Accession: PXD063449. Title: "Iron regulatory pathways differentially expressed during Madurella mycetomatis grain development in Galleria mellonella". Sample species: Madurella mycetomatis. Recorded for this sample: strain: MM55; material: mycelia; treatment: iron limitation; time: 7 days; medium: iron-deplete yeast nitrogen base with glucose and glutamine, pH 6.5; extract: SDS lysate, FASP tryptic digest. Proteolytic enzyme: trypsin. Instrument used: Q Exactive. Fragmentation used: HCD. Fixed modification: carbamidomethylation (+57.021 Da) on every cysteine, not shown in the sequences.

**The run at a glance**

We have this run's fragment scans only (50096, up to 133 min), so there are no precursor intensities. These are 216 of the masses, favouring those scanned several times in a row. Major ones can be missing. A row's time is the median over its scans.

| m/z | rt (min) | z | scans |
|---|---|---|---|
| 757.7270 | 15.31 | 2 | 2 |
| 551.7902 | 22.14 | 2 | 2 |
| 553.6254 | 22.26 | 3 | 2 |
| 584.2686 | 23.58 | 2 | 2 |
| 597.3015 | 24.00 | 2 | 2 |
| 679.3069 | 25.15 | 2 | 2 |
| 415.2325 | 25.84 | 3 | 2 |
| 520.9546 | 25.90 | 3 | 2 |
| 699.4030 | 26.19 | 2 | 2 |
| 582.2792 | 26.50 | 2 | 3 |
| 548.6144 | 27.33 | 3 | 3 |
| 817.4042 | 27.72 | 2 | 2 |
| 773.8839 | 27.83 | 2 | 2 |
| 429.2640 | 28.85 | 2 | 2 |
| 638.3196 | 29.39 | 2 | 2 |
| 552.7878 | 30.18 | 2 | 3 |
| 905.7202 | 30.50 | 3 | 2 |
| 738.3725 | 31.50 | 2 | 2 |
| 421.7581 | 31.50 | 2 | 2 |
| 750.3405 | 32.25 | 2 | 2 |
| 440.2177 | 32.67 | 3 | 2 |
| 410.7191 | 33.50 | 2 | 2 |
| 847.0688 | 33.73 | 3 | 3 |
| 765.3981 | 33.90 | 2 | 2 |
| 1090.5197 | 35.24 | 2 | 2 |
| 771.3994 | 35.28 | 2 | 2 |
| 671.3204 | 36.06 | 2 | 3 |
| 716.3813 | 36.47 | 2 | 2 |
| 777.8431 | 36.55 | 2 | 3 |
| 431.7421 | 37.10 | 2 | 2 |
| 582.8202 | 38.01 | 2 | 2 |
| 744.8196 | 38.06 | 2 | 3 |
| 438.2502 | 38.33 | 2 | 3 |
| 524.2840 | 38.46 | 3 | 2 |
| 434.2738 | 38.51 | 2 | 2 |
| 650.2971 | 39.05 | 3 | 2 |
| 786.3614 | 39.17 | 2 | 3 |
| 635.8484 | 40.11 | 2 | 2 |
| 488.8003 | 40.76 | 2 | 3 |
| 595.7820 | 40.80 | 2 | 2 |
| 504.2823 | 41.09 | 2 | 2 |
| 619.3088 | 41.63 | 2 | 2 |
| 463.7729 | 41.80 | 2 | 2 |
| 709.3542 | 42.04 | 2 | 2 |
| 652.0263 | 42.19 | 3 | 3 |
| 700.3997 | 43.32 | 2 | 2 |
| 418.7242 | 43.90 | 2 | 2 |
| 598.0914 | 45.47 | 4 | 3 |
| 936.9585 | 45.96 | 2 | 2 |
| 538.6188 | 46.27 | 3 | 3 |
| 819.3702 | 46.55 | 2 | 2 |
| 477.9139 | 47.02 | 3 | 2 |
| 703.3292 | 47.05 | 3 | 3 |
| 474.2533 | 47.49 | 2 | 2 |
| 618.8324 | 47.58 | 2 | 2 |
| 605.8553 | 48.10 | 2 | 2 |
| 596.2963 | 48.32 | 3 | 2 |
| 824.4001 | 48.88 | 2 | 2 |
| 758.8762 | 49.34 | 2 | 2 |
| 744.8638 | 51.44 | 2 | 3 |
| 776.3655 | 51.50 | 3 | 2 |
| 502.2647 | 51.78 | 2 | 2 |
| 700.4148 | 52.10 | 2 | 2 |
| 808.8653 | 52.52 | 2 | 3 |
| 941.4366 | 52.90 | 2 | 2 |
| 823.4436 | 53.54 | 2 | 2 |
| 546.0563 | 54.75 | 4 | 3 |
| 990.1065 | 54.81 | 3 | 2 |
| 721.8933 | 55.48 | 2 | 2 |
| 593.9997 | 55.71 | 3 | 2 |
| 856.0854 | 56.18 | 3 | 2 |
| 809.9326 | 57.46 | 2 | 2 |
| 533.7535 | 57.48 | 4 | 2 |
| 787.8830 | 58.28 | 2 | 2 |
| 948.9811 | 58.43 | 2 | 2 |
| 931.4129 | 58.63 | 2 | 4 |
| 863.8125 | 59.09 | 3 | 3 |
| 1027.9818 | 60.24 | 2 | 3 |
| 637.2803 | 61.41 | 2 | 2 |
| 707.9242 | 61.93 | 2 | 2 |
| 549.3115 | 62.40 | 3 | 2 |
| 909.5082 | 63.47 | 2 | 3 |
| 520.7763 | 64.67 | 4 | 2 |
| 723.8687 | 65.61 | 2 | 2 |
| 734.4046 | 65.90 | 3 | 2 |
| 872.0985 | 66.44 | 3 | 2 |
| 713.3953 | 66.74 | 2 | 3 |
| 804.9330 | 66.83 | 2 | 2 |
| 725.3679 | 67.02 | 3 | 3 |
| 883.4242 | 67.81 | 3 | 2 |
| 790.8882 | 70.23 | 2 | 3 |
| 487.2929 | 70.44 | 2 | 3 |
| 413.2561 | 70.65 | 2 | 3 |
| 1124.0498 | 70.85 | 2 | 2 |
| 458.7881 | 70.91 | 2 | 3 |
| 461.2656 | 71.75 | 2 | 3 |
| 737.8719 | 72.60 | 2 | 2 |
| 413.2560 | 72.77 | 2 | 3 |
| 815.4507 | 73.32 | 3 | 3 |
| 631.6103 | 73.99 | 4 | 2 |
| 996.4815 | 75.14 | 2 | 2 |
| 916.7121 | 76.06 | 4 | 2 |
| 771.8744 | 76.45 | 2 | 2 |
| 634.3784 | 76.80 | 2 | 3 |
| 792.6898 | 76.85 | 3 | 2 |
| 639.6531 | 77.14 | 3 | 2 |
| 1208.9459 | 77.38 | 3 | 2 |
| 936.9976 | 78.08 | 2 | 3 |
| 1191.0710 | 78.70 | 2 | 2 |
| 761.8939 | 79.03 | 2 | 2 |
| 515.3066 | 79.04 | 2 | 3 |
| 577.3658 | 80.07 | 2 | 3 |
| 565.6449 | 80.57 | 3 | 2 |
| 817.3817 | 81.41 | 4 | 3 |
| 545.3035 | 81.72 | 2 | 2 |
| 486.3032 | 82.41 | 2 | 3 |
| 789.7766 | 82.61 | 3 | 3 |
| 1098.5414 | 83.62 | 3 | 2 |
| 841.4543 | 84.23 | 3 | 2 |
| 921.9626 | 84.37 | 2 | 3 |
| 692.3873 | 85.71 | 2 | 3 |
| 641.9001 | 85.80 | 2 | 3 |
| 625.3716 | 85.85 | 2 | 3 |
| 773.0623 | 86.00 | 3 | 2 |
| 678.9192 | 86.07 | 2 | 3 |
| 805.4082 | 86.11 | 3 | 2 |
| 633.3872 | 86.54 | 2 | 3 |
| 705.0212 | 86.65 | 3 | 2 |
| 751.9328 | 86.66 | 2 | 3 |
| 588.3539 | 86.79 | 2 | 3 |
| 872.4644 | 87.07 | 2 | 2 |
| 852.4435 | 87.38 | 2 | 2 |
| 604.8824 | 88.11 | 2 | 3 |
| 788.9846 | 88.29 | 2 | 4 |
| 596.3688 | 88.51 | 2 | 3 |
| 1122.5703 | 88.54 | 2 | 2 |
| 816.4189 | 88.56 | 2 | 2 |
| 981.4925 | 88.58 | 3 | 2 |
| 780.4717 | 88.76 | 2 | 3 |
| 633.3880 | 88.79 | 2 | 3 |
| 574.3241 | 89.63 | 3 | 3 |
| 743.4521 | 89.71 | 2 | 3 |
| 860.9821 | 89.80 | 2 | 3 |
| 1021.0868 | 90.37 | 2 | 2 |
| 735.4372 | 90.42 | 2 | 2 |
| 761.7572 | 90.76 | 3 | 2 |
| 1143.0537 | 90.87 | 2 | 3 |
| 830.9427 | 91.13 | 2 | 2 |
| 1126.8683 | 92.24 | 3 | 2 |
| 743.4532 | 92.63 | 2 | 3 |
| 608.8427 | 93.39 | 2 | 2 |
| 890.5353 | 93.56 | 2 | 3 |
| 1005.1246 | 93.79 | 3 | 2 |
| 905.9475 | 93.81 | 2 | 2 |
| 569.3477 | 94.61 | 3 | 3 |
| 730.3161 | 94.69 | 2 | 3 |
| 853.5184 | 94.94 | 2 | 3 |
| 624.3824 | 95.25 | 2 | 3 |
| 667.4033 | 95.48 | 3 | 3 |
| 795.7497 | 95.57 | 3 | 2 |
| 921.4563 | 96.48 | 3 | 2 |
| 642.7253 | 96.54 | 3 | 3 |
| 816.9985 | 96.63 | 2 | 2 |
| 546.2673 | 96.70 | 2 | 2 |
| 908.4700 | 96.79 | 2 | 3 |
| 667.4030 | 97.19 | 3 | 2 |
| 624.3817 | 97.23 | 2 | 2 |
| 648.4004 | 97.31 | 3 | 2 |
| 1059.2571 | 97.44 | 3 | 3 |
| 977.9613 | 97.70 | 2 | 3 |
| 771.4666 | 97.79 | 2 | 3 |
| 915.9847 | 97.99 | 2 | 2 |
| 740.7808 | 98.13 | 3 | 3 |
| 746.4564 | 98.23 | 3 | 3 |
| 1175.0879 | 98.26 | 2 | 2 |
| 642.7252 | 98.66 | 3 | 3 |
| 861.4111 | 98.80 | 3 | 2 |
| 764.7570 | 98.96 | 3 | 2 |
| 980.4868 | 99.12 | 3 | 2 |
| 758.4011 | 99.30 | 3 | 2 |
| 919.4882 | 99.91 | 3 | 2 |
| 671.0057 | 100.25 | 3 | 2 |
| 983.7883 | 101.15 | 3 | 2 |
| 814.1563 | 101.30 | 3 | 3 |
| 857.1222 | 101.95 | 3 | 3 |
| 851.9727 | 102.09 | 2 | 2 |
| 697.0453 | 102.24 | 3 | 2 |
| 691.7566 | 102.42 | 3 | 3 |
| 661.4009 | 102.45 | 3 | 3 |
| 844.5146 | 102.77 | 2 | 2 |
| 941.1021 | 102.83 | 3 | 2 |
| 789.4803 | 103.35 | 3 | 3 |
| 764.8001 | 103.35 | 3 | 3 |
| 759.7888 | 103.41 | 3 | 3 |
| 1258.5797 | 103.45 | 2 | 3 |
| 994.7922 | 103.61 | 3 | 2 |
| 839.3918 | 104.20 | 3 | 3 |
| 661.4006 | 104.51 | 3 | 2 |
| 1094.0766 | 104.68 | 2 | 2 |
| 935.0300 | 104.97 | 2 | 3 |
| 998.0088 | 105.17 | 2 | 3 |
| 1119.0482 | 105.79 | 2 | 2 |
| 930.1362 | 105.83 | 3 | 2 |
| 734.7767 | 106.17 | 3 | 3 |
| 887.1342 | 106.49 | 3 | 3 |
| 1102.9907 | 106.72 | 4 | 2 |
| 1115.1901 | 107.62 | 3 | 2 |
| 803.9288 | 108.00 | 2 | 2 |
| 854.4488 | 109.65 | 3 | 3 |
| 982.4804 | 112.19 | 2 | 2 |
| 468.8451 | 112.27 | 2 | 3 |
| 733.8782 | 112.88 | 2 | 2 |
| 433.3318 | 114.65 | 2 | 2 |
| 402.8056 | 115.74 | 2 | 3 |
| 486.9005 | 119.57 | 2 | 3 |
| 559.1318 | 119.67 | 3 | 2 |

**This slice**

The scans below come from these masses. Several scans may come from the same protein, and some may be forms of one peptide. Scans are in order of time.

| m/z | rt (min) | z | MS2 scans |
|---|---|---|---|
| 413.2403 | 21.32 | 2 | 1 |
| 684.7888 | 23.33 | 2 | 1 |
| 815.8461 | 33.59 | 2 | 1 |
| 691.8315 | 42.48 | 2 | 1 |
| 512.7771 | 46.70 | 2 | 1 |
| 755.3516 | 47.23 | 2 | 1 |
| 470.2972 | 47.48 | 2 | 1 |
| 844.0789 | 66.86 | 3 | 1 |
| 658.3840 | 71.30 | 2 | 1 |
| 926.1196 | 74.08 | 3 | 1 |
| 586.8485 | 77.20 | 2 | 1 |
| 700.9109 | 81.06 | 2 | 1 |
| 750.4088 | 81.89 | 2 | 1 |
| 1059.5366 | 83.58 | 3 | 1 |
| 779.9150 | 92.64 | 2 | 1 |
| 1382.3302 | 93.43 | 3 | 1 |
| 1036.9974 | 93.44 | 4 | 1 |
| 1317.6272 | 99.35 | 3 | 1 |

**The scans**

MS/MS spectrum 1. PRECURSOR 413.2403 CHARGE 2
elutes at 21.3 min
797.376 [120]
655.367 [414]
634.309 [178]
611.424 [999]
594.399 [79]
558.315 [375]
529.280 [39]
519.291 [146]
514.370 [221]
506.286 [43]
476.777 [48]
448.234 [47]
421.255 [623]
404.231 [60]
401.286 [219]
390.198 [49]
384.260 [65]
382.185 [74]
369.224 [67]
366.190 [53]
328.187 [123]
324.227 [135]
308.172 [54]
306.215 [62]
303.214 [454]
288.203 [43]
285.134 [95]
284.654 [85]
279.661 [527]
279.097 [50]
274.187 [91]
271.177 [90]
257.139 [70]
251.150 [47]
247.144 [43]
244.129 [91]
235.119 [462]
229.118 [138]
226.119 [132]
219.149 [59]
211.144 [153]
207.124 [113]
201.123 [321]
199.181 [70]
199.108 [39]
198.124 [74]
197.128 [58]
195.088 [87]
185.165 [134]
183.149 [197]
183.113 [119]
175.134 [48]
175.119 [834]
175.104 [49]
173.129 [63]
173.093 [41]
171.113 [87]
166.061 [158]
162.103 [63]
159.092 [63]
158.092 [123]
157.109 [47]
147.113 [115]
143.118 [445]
Sequences that fit:
  AVPHFVR	highly likely
Annotated peaks: 143.12 (a2), 157.11 (y1-H2O), 158.09 (y1-NH3), 171.11 (b2), 175.12 (y1), 274.19 (y2), 279.66 (y4^2+), 328.19 (y5^2+), 382.19 (int(PHF)), 404.23 (precursor-H2O^2+), 421.26 (y3), 558.32 (y4), 655.37 (y5)

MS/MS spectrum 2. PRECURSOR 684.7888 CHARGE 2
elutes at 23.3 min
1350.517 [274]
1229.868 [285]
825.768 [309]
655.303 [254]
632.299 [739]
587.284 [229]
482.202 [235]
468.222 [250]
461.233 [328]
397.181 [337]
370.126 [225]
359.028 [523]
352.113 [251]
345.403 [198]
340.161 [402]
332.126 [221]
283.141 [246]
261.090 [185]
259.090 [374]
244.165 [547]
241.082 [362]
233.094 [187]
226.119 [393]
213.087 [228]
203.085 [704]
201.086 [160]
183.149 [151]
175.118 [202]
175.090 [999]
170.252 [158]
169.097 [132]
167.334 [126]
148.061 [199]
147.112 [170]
Sequences that fit:
  AMEEEFGGGNKAE	more likely than not
Annotated peaks: 148.06 (y1), 175.09 (a2), 201.09 (y2-H2O), 203.09 (b2), 332.13 (b3), 461.23 (y4), 632.30 (y7)

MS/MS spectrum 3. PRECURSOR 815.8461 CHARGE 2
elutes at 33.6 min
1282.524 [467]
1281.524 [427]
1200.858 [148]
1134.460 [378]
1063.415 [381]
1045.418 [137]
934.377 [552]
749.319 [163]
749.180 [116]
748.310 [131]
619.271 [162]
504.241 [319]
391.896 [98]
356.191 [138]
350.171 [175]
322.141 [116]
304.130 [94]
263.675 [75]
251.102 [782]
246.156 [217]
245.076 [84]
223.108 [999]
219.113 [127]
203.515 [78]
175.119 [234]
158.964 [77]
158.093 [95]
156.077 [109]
Sequences that fit:
  SYVFAEGEEDEEAR	almost certain
Annotated peaks: 158.09 (y1-NH3), 175.12 (y1), 219.11 (int(FA)), 223.11 (a2), 245.08 (int(ED)), 246.16 (y2), 251.10 (b2), 350.17 (b3), 504.24 (y4), 619.27 (y5), 748.31 (y6), 934.38 (y8), 1063.42 (y9), 1134.46 (y10), 1281.52 (y11), 1282.52 (y11 M+1)

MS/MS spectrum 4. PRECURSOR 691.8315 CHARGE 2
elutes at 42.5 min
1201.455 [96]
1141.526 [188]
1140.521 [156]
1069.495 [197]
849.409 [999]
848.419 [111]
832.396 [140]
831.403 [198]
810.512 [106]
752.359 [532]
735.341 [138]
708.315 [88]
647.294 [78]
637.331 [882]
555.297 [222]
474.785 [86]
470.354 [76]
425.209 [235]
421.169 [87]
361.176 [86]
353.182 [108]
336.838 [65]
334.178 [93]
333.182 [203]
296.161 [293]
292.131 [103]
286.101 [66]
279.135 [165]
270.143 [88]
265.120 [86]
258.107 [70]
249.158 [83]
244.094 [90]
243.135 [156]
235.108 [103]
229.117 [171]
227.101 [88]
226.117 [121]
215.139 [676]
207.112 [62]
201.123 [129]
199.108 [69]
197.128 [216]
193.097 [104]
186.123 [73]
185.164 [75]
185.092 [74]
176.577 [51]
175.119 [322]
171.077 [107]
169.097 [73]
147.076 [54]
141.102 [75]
Sequences that fit:
  EIAGYPN[+0.9840]GYLER	almost certain
Annotated peaks: 175.12 (y1), 215.14 (a2), 243.14 (b2), 292.13 (int(AGY)), 296.16 (b3-H2O), 334.18 (int(GYL)), 353.18 (b4-H2O), 425.21 (y7^2+), 637.33 (y5), 752.36 (y6), 831.40 (y7-H2O), 849.41 (y7), 1069.50 (y9), 1140.52 (y10), 1141.53 (y10 M+1)

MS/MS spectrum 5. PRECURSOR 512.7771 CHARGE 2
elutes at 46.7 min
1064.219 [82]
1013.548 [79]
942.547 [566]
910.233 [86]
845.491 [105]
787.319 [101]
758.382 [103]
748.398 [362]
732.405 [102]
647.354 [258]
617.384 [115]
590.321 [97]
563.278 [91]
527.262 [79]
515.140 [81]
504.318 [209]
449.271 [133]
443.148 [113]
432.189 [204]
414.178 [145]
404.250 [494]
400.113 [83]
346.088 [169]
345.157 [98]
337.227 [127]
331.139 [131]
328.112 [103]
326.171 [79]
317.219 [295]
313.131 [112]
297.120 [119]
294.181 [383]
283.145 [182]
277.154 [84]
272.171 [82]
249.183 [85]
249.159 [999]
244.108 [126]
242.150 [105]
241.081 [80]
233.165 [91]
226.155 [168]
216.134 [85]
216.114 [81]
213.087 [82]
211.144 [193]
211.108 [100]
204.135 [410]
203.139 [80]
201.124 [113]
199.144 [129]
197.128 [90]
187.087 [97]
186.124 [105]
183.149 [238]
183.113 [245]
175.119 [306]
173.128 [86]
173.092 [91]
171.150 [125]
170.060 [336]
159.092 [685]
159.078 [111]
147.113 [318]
Sequences that fit:
  YLTGWSLGK	almost certain
Annotated peaks: 147.11 (y1), 159.09 (Imm-W), 186.12 (y2-H2O), 204.14 (y2), 249.16 (a2), 277.15 (b2), 313.13 (int(GWS-H2O)), 317.22 (y3), 331.14 (int(GWS)), 345.16 (int(TGW)), 404.25 (y4), 432.19 (int(TGWS)), 647.35 (y6), 748.40 (y7)

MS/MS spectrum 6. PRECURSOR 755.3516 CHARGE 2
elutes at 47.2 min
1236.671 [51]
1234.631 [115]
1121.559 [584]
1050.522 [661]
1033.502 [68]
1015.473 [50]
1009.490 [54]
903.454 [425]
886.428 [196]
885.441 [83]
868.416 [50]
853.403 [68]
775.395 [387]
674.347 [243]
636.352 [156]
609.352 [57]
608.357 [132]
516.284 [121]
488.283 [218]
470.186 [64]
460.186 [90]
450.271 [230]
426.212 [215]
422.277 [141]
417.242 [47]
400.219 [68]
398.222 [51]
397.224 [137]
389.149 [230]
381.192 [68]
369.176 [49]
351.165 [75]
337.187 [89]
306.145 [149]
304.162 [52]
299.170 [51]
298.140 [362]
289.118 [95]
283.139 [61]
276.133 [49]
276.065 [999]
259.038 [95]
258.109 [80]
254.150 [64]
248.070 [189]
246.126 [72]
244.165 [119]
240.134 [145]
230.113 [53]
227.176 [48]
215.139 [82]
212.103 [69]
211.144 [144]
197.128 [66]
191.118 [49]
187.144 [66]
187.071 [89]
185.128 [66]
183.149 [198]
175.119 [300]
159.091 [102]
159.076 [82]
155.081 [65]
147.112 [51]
Sequences that fit:
  DCIAFQTGEALER	almost certain
Annotated peaks: 159.08 (int(TG)), 175.12 (y1), 185.13 (int(IA)), 187.07 (int(GE)), 212.10 (int(QT-H2O)), 230.11 (int(QT)), 248.07 (a2), 258.11 (int(GEA)), 276.07 (b2), 276.13 (int(FQ)), 304.16 (y2), 389.15 (b3), 400.22 (y3-NH3), 417.24 (y3), 460.19 (b4), 488.28 (y4), 674.35 (y6), 775.40 (y7), 885.44 (y8-H2O), 886.43 (y8-NH3), 903.45 (y8), 1033.50 (y9-NH3), 1050.52 (y9), 1121.56 (y10), 1234.63 (y11)

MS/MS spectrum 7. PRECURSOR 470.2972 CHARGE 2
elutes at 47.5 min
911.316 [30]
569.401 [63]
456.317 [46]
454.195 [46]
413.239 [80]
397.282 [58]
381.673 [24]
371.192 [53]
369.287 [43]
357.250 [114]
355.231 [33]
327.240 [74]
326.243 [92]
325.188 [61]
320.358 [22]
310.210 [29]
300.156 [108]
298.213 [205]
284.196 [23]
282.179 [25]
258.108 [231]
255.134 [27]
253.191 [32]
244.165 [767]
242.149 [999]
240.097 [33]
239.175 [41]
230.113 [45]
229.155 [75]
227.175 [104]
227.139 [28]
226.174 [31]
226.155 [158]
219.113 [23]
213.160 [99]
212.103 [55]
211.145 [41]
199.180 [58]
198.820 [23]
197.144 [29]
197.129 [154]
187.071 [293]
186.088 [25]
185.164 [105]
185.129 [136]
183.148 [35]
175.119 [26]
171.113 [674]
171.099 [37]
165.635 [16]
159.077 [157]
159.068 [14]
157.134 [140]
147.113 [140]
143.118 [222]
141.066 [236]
Sequences that fit:
  QELLVLPK	almost certain
Annotated peaks: 147.11 (y1), 226.16 (y2-H2O), 227.14 (y2-NH3), 230.11 (a2), 240.10 (b2-H2O), 244.17 (y2), 258.11 (b2), 310.21 (int(VLP)), 326.24 (int(LLV)), 357.25 (y3), 371.19 (b3), 456.32 (y4), 569.40 (y5)

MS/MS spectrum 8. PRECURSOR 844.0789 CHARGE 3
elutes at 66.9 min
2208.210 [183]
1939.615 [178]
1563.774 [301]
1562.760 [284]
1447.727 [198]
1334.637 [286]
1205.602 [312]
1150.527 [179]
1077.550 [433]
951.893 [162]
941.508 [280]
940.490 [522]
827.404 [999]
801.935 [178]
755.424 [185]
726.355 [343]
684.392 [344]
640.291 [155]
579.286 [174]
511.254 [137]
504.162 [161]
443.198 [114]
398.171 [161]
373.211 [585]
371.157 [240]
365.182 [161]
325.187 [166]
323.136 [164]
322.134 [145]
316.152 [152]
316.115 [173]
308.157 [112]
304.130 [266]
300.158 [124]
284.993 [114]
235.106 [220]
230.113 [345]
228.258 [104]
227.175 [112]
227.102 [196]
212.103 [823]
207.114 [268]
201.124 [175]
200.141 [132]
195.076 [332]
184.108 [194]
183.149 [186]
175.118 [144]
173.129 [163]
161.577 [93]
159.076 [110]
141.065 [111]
Sequences that fit:
  TQPNLGEEVDLEQHITFGEFAR	almost certain
Annotated peaks: 175.12 (y1), 212.10 (b2-H2O), 230.11 (b2), 316.12 (int(GEE)), 325.19 (int(PNL)), 579.29 (y5), 640.29 (int(PNLGEE)), 726.36 (y6), 827.40 (y7), 940.49 (y8), 1077.55 (y9), 1205.60 (y10), 1334.64 (y11), 1447.73 (y12), 1562.76 (y13), 1563.77 (y13 M+1)

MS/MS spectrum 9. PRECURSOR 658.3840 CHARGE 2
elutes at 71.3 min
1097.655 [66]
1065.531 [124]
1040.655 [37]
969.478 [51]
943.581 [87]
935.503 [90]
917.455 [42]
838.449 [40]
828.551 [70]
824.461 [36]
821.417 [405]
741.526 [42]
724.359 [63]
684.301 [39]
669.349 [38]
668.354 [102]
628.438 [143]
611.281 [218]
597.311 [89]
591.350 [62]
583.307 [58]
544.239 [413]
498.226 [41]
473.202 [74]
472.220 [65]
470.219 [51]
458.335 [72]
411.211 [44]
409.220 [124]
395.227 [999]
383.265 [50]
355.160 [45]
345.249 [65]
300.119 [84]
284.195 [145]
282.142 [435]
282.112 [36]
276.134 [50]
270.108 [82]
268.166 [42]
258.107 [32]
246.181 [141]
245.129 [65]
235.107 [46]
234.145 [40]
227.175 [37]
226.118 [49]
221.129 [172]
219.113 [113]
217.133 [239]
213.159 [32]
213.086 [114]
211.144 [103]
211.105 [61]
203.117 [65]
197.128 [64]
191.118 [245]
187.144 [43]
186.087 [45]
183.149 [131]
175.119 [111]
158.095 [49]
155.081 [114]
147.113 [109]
Sequences that fit:
  AFGPDSLGILVVK	almost certain
Annotated peaks: 147.11 (y1), 191.12 (a2), 219.11 (b2), 246.18 (y2), 276.13 (b3), 345.25 (y3), 458.34 (y4), 628.44 (y6), 741.53 (y7), 828.55 (y8), 943.58 (y9), 1097.66 (y11)
Another precursor seems to contribute: TFPFPISDSFR (2+, m/z 657.33): 175.12 (y1), 409.22 (y3), 611.28 (y5), 724.36 (y6), 821.42 (y7), 1065.53 (y9)

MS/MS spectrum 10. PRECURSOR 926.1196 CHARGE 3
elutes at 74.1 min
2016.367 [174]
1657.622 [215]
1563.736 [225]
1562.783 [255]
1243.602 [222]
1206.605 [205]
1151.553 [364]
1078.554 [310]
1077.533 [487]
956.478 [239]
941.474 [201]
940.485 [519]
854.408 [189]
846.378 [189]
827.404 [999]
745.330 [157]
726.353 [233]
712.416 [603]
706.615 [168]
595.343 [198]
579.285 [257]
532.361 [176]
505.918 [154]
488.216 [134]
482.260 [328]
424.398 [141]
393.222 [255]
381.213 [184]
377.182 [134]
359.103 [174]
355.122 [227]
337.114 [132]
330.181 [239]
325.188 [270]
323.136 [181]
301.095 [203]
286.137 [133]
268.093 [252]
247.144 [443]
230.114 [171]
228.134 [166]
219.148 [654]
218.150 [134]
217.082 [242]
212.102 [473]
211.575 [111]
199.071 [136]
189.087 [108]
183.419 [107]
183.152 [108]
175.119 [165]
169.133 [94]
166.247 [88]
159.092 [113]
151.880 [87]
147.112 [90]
Compared with scan 8, the neutral mass is about 246.12 Da heavier. The peaks in common include that scan's y1, y5, y6, y7, y8, y9 and y13.
Sequences that fit:
  VFTQPNLGEEVDLEQHITFGEFAR	highly likely
Annotated peaks: 175.12 (y1), 219.15 (a2), 247.14 (b2), 325.19 (int(PNL)), 330.18 (b3-H2O), 377.18 (int(FTQ)), 393.22 (y3), 579.29 (y5), 726.35 (y6), 827.40 (y7), 940.49 (y8), 1077.53 (y9), 1562.78 (y13)

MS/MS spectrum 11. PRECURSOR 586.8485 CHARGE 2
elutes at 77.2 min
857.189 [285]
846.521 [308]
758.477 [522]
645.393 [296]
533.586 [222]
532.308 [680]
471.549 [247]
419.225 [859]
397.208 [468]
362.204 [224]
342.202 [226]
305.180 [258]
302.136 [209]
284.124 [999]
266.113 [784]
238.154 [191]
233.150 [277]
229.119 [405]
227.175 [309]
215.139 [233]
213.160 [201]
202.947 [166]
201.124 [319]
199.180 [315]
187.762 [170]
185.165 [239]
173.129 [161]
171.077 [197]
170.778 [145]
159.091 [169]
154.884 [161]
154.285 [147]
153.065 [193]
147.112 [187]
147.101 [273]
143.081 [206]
Sequences that fit:
  [+42.0106]-ASTILILGGTGK	almost certain
Annotated peaks: 147.11 (y1), 199.18 (int(IL-CO)), 215.14 (int(TI)), 227.18 (int(IL)), 284.12 (b3-H2O), 302.14 (b3), 305.18 (y3), 362.20 (y4), 397.21 (b4-H2O), 419.23 (y5), 532.31 (y6), 645.39 (y7), 758.48 (y8)

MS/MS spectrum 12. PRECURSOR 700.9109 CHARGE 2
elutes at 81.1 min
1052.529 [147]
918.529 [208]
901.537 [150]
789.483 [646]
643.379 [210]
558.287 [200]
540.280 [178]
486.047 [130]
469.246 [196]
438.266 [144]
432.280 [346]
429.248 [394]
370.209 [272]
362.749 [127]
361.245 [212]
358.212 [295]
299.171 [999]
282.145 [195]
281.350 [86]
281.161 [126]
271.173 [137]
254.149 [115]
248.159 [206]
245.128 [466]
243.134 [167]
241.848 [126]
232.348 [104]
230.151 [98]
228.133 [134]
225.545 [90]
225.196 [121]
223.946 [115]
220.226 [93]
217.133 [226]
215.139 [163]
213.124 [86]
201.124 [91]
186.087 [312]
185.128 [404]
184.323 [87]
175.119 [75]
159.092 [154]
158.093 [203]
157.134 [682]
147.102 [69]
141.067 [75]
Sequences that fit:
  ALNALEPFLALTK	almost certain
Annotated peaks: 157.13 (a2), 158.09 (int(NA-CO)), 185.13 (b2), 186.09 (int(NA)), 215.14 (int(LT)), 217.13 (int(PF-CO)), 228.13 (int(LN)), 230.15 (y2-H2O), 243.13 (int(LE)), 245.13 (int(PF)), 248.16 (y2), 271.17 (a3), 281.16 (b3-H2O), 282.15 (b3-NH3), 299.17 (b3), 358.21 (int(PFL)), 361.25 (y3), 370.21 (b4), 429.25 (int(PFLA)), 432.28 (y4), 643.38 (int(PFLALT)), 789.48 (y7), 918.53 (y8)

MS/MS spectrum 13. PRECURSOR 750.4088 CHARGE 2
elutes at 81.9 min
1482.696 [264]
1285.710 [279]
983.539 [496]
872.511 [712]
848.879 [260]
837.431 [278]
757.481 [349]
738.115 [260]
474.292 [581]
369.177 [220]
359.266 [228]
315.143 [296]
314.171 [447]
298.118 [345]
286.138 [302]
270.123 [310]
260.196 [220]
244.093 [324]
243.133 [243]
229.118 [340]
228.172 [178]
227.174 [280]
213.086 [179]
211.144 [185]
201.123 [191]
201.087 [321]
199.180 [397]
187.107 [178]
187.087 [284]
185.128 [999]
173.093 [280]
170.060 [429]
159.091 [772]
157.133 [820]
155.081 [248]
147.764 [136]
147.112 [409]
Sequences that fit:
  LAEWQDGLLDVLK	almost certain
Annotated peaks: 147.11 (y1), 157.13 (a2), 159.09 (Imm-W), 173.09 (int(AE-CO)), 185.13 (b2), 199.18 (int(LL-CO)), 201.09 (int(AE)), 201.12 (int(LD-CO)), 227.17 (int(LL)), 229.12 (int(LD)), 244.09 (int(QD)), 260.20 (y2), 286.14 (int(DGL)), 314.17 (b3), 315.14 (int(WQ)), 359.27 (y3), 474.29 (y4), 757.48 (y7), 872.51 (y8), 983.54 (y9-NH3)

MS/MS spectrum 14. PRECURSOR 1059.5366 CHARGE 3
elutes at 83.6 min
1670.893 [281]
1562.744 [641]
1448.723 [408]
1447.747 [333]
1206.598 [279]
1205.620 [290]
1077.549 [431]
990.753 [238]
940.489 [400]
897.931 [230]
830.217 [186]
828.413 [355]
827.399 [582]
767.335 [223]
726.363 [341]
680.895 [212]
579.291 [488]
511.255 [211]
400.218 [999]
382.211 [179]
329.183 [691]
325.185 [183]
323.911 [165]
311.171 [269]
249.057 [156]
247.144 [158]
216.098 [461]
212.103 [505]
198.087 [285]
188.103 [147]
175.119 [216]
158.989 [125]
Sequences that fit:
  NTLAVFTQPNLGEEVDLEQHITFGEFAR picked at isotope +1	highly likely
Annotated peaks: 175.12 (y1), 188.10 (a2), 198.09 (b2-H2O), 212.10 (int(PN)), 216.10 (b2), 247.14 (int(VF)), 311.17 (b3-H2O), 325.19 (int(PNL)), 329.18 (b3), 382.21 (b4-H2O), 400.22 (b4), 511.26 (int(PNLGE)), 579.29 (y5), 726.36 (y6), 827.40 (y7), 940.49 (y8), 1077.55 (y9), 1205.62 (y10), 1206.60 (y21-NH3^2+), 1447.75 (y12), 1562.74 (y13)

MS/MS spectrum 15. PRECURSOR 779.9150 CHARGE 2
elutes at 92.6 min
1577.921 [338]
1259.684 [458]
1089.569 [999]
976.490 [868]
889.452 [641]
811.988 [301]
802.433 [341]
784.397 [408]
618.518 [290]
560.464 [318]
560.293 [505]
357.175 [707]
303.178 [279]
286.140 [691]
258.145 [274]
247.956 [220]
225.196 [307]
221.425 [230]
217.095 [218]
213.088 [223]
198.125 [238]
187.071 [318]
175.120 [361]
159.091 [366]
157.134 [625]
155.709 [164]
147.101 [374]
Sequences that fit:
  AIDGLLSSLEAWAGR	almost certain
Annotated peaks: 157.13 (a2), 159.09 (Imm-W), 175.12 (y1), 286.14 (int(IDG)), 303.18 (y3), 357.18 (b4), 560.29 (y5), 784.40 (y7-H2O), 802.43 (y7), 889.45 (y8), 976.49 (y9), 1089.57 (y10), 1259.68 (y12)

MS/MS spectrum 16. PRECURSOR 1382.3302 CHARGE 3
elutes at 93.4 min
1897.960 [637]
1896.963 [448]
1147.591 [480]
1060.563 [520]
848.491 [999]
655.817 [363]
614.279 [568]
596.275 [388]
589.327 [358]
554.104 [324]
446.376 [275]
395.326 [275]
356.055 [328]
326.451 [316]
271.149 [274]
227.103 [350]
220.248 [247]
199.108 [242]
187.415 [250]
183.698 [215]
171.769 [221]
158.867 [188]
Sequences that fit:
  ADPTSAAPEIEAAEECEQYLAPLPELEASPDPASGLYIK picked at isotope +2	about even
Annotated peaks: 199.11 (int(PT)), 227.10 (int(PE)), 596.28 (b7-H2O), 614.28 (b7), 848.49 (y8), 1060.56 (y10), 1147.59 (y11), 1896.96 (y18), 1897.96 (y18 M+1)

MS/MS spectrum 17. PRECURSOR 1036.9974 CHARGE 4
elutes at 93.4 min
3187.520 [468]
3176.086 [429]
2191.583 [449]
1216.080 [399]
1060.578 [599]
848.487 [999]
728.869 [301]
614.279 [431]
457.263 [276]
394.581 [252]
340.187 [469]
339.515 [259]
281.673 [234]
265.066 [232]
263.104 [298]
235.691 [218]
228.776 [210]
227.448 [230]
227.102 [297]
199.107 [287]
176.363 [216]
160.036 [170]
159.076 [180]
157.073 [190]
Sequences that fit:
  ADPTSAAPEIEAAEECEQYLAPLPELEASPDPASGLYIK picked at isotope +2	about even
Annotated peaks: 159.08 (a2), 340.19 (int(PEI)), 614.28 (b7), 848.49 (y8), 1060.58 (y10)

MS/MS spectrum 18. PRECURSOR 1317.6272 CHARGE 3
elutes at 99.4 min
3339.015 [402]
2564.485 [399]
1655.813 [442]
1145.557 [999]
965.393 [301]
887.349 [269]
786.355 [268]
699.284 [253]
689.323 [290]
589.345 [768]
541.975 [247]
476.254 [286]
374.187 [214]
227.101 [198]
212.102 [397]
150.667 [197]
Sequences that fit:
  LACAVPTEQFNPDNFPEYLSPNIWPQESDLPGFR picked at isotope +2	about even
Annotated peaks: 212.10 (int(NP)), 227.10 (int(PE)), 476.25 (y4), 589.35 (y5), 1145.56 (y10), 1655.81 (y14)

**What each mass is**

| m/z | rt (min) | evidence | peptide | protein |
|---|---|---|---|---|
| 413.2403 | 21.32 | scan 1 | AVPHFVR | Clavaminate synthase-like protein (A0A175VWB9) |
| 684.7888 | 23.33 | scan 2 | AMEEEFGGGNKAE (uncertain) | Phosphoglycerate mutase-like protein (A0A150ASQ7), if the peptide is right |
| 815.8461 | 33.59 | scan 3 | SYVFAEGEEDEEAR | Phosphoglycerate mutase-like protein (A0A150ASQ7) |
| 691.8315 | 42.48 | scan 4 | EIAGYPN[+0.9840]GYLER | Clavaminate synthase-like protein (A0A175VWB9) |
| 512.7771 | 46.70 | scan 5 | YLTGWSLGK | Clavaminate synthase-like protein (A0A175VWB9) |
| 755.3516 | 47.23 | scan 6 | DCIAFQTGEALER | Clavaminate synthase-like protein (A0A175VWB9) |
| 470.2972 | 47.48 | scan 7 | QELLVLPK | S-adenosyl-L-methionine-dependent tRNA 4-demethylwyosine synthase (A0A150ASL0) |
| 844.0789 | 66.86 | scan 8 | TQPNLGEEVDLEQHITFGEFAR | Clavaminate synthase-like protein (A0A175VWB9) |
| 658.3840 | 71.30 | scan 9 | AFGPDSLGILVVK | Clavaminate synthase-like protein (A0A175VWB9) |
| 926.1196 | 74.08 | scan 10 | VFTQPNLGEEVDLEQHITFGEFAR | Clavaminate synthase-like protein (A0A175VWB9) |
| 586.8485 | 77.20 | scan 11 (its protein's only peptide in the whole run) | [+42.0106]-ASTILILGGTGK | Festuclavine dehydrogenase (A0A175WDP9) (rests on one peptide) |
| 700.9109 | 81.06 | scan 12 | ALNALEPFLALTK | COP9 signalosome complex subunit 7a (A0A175WJU8) |
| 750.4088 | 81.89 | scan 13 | LAEWQDGLLDVLK | S-adenosyl-L-methionine-dependent tRNA 4-demethylwyosine synthase (A0A150ASL0) |
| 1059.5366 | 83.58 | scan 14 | NTLAVFTQPNLGEEVDLEQHITFGEFAR picked at isotope +1 | Clavaminate synthase-like protein (A0A175VWB9) |
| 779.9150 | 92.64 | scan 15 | AIDGLLSSLEAWAGR | COP9 signalosome complex subunit 7a (A0A175WJU8) |
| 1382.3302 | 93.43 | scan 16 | ADPTSAAPEIEAAEECEQYLAPLPELEASPDPASGLYIK picked at isotope +2 (uncertain) | Clavaminate synthase-like protein (A0A175VWB9), if the peptide is right |
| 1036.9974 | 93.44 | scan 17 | ADPTSAAPEIEAAEECEQYLAPLPELEASPDPASGLYIK picked at isotope +2 (uncertain) | Clavaminate synthase-like protein (A0A175VWB9), if the peptide is right |
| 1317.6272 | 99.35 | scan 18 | LACAVPTEQFNPDNFPEYLSPNIWPQESDLPGFR picked at isotope +2 (uncertain) | Clavaminate synthase-like protein (A0A175VWB9), if the peptide is right |

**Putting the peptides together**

- Scans 1, 4, 5, 6, 8, 9, 10 and 14: 8 peptides of Clavaminate synthase-like protein (MMYC01_206660, A0A175VWB9). These scans cover residues 28-40, 78-86, 174-185, 308-320, 328-334 and 348-375 of its 384 residues. Scans 16, 17 and 18 may belong here too.
- Scans 7 and 13: 2 peptides of S-adenosyl-L-methionine-dependent tRNA 4-demethylwyosine synthase (MMYC01_200156, A0A150ASL0). These scans cover residues 53-60 and 302-314 of its 798 residues.
- Scans 12 and 15: 2 peptides of COP9 signalosome complex subunit 7a (MMYC01_200237, A0A175WJU8). These scans cover residues 6-18 and 177-191 of its 403 residues.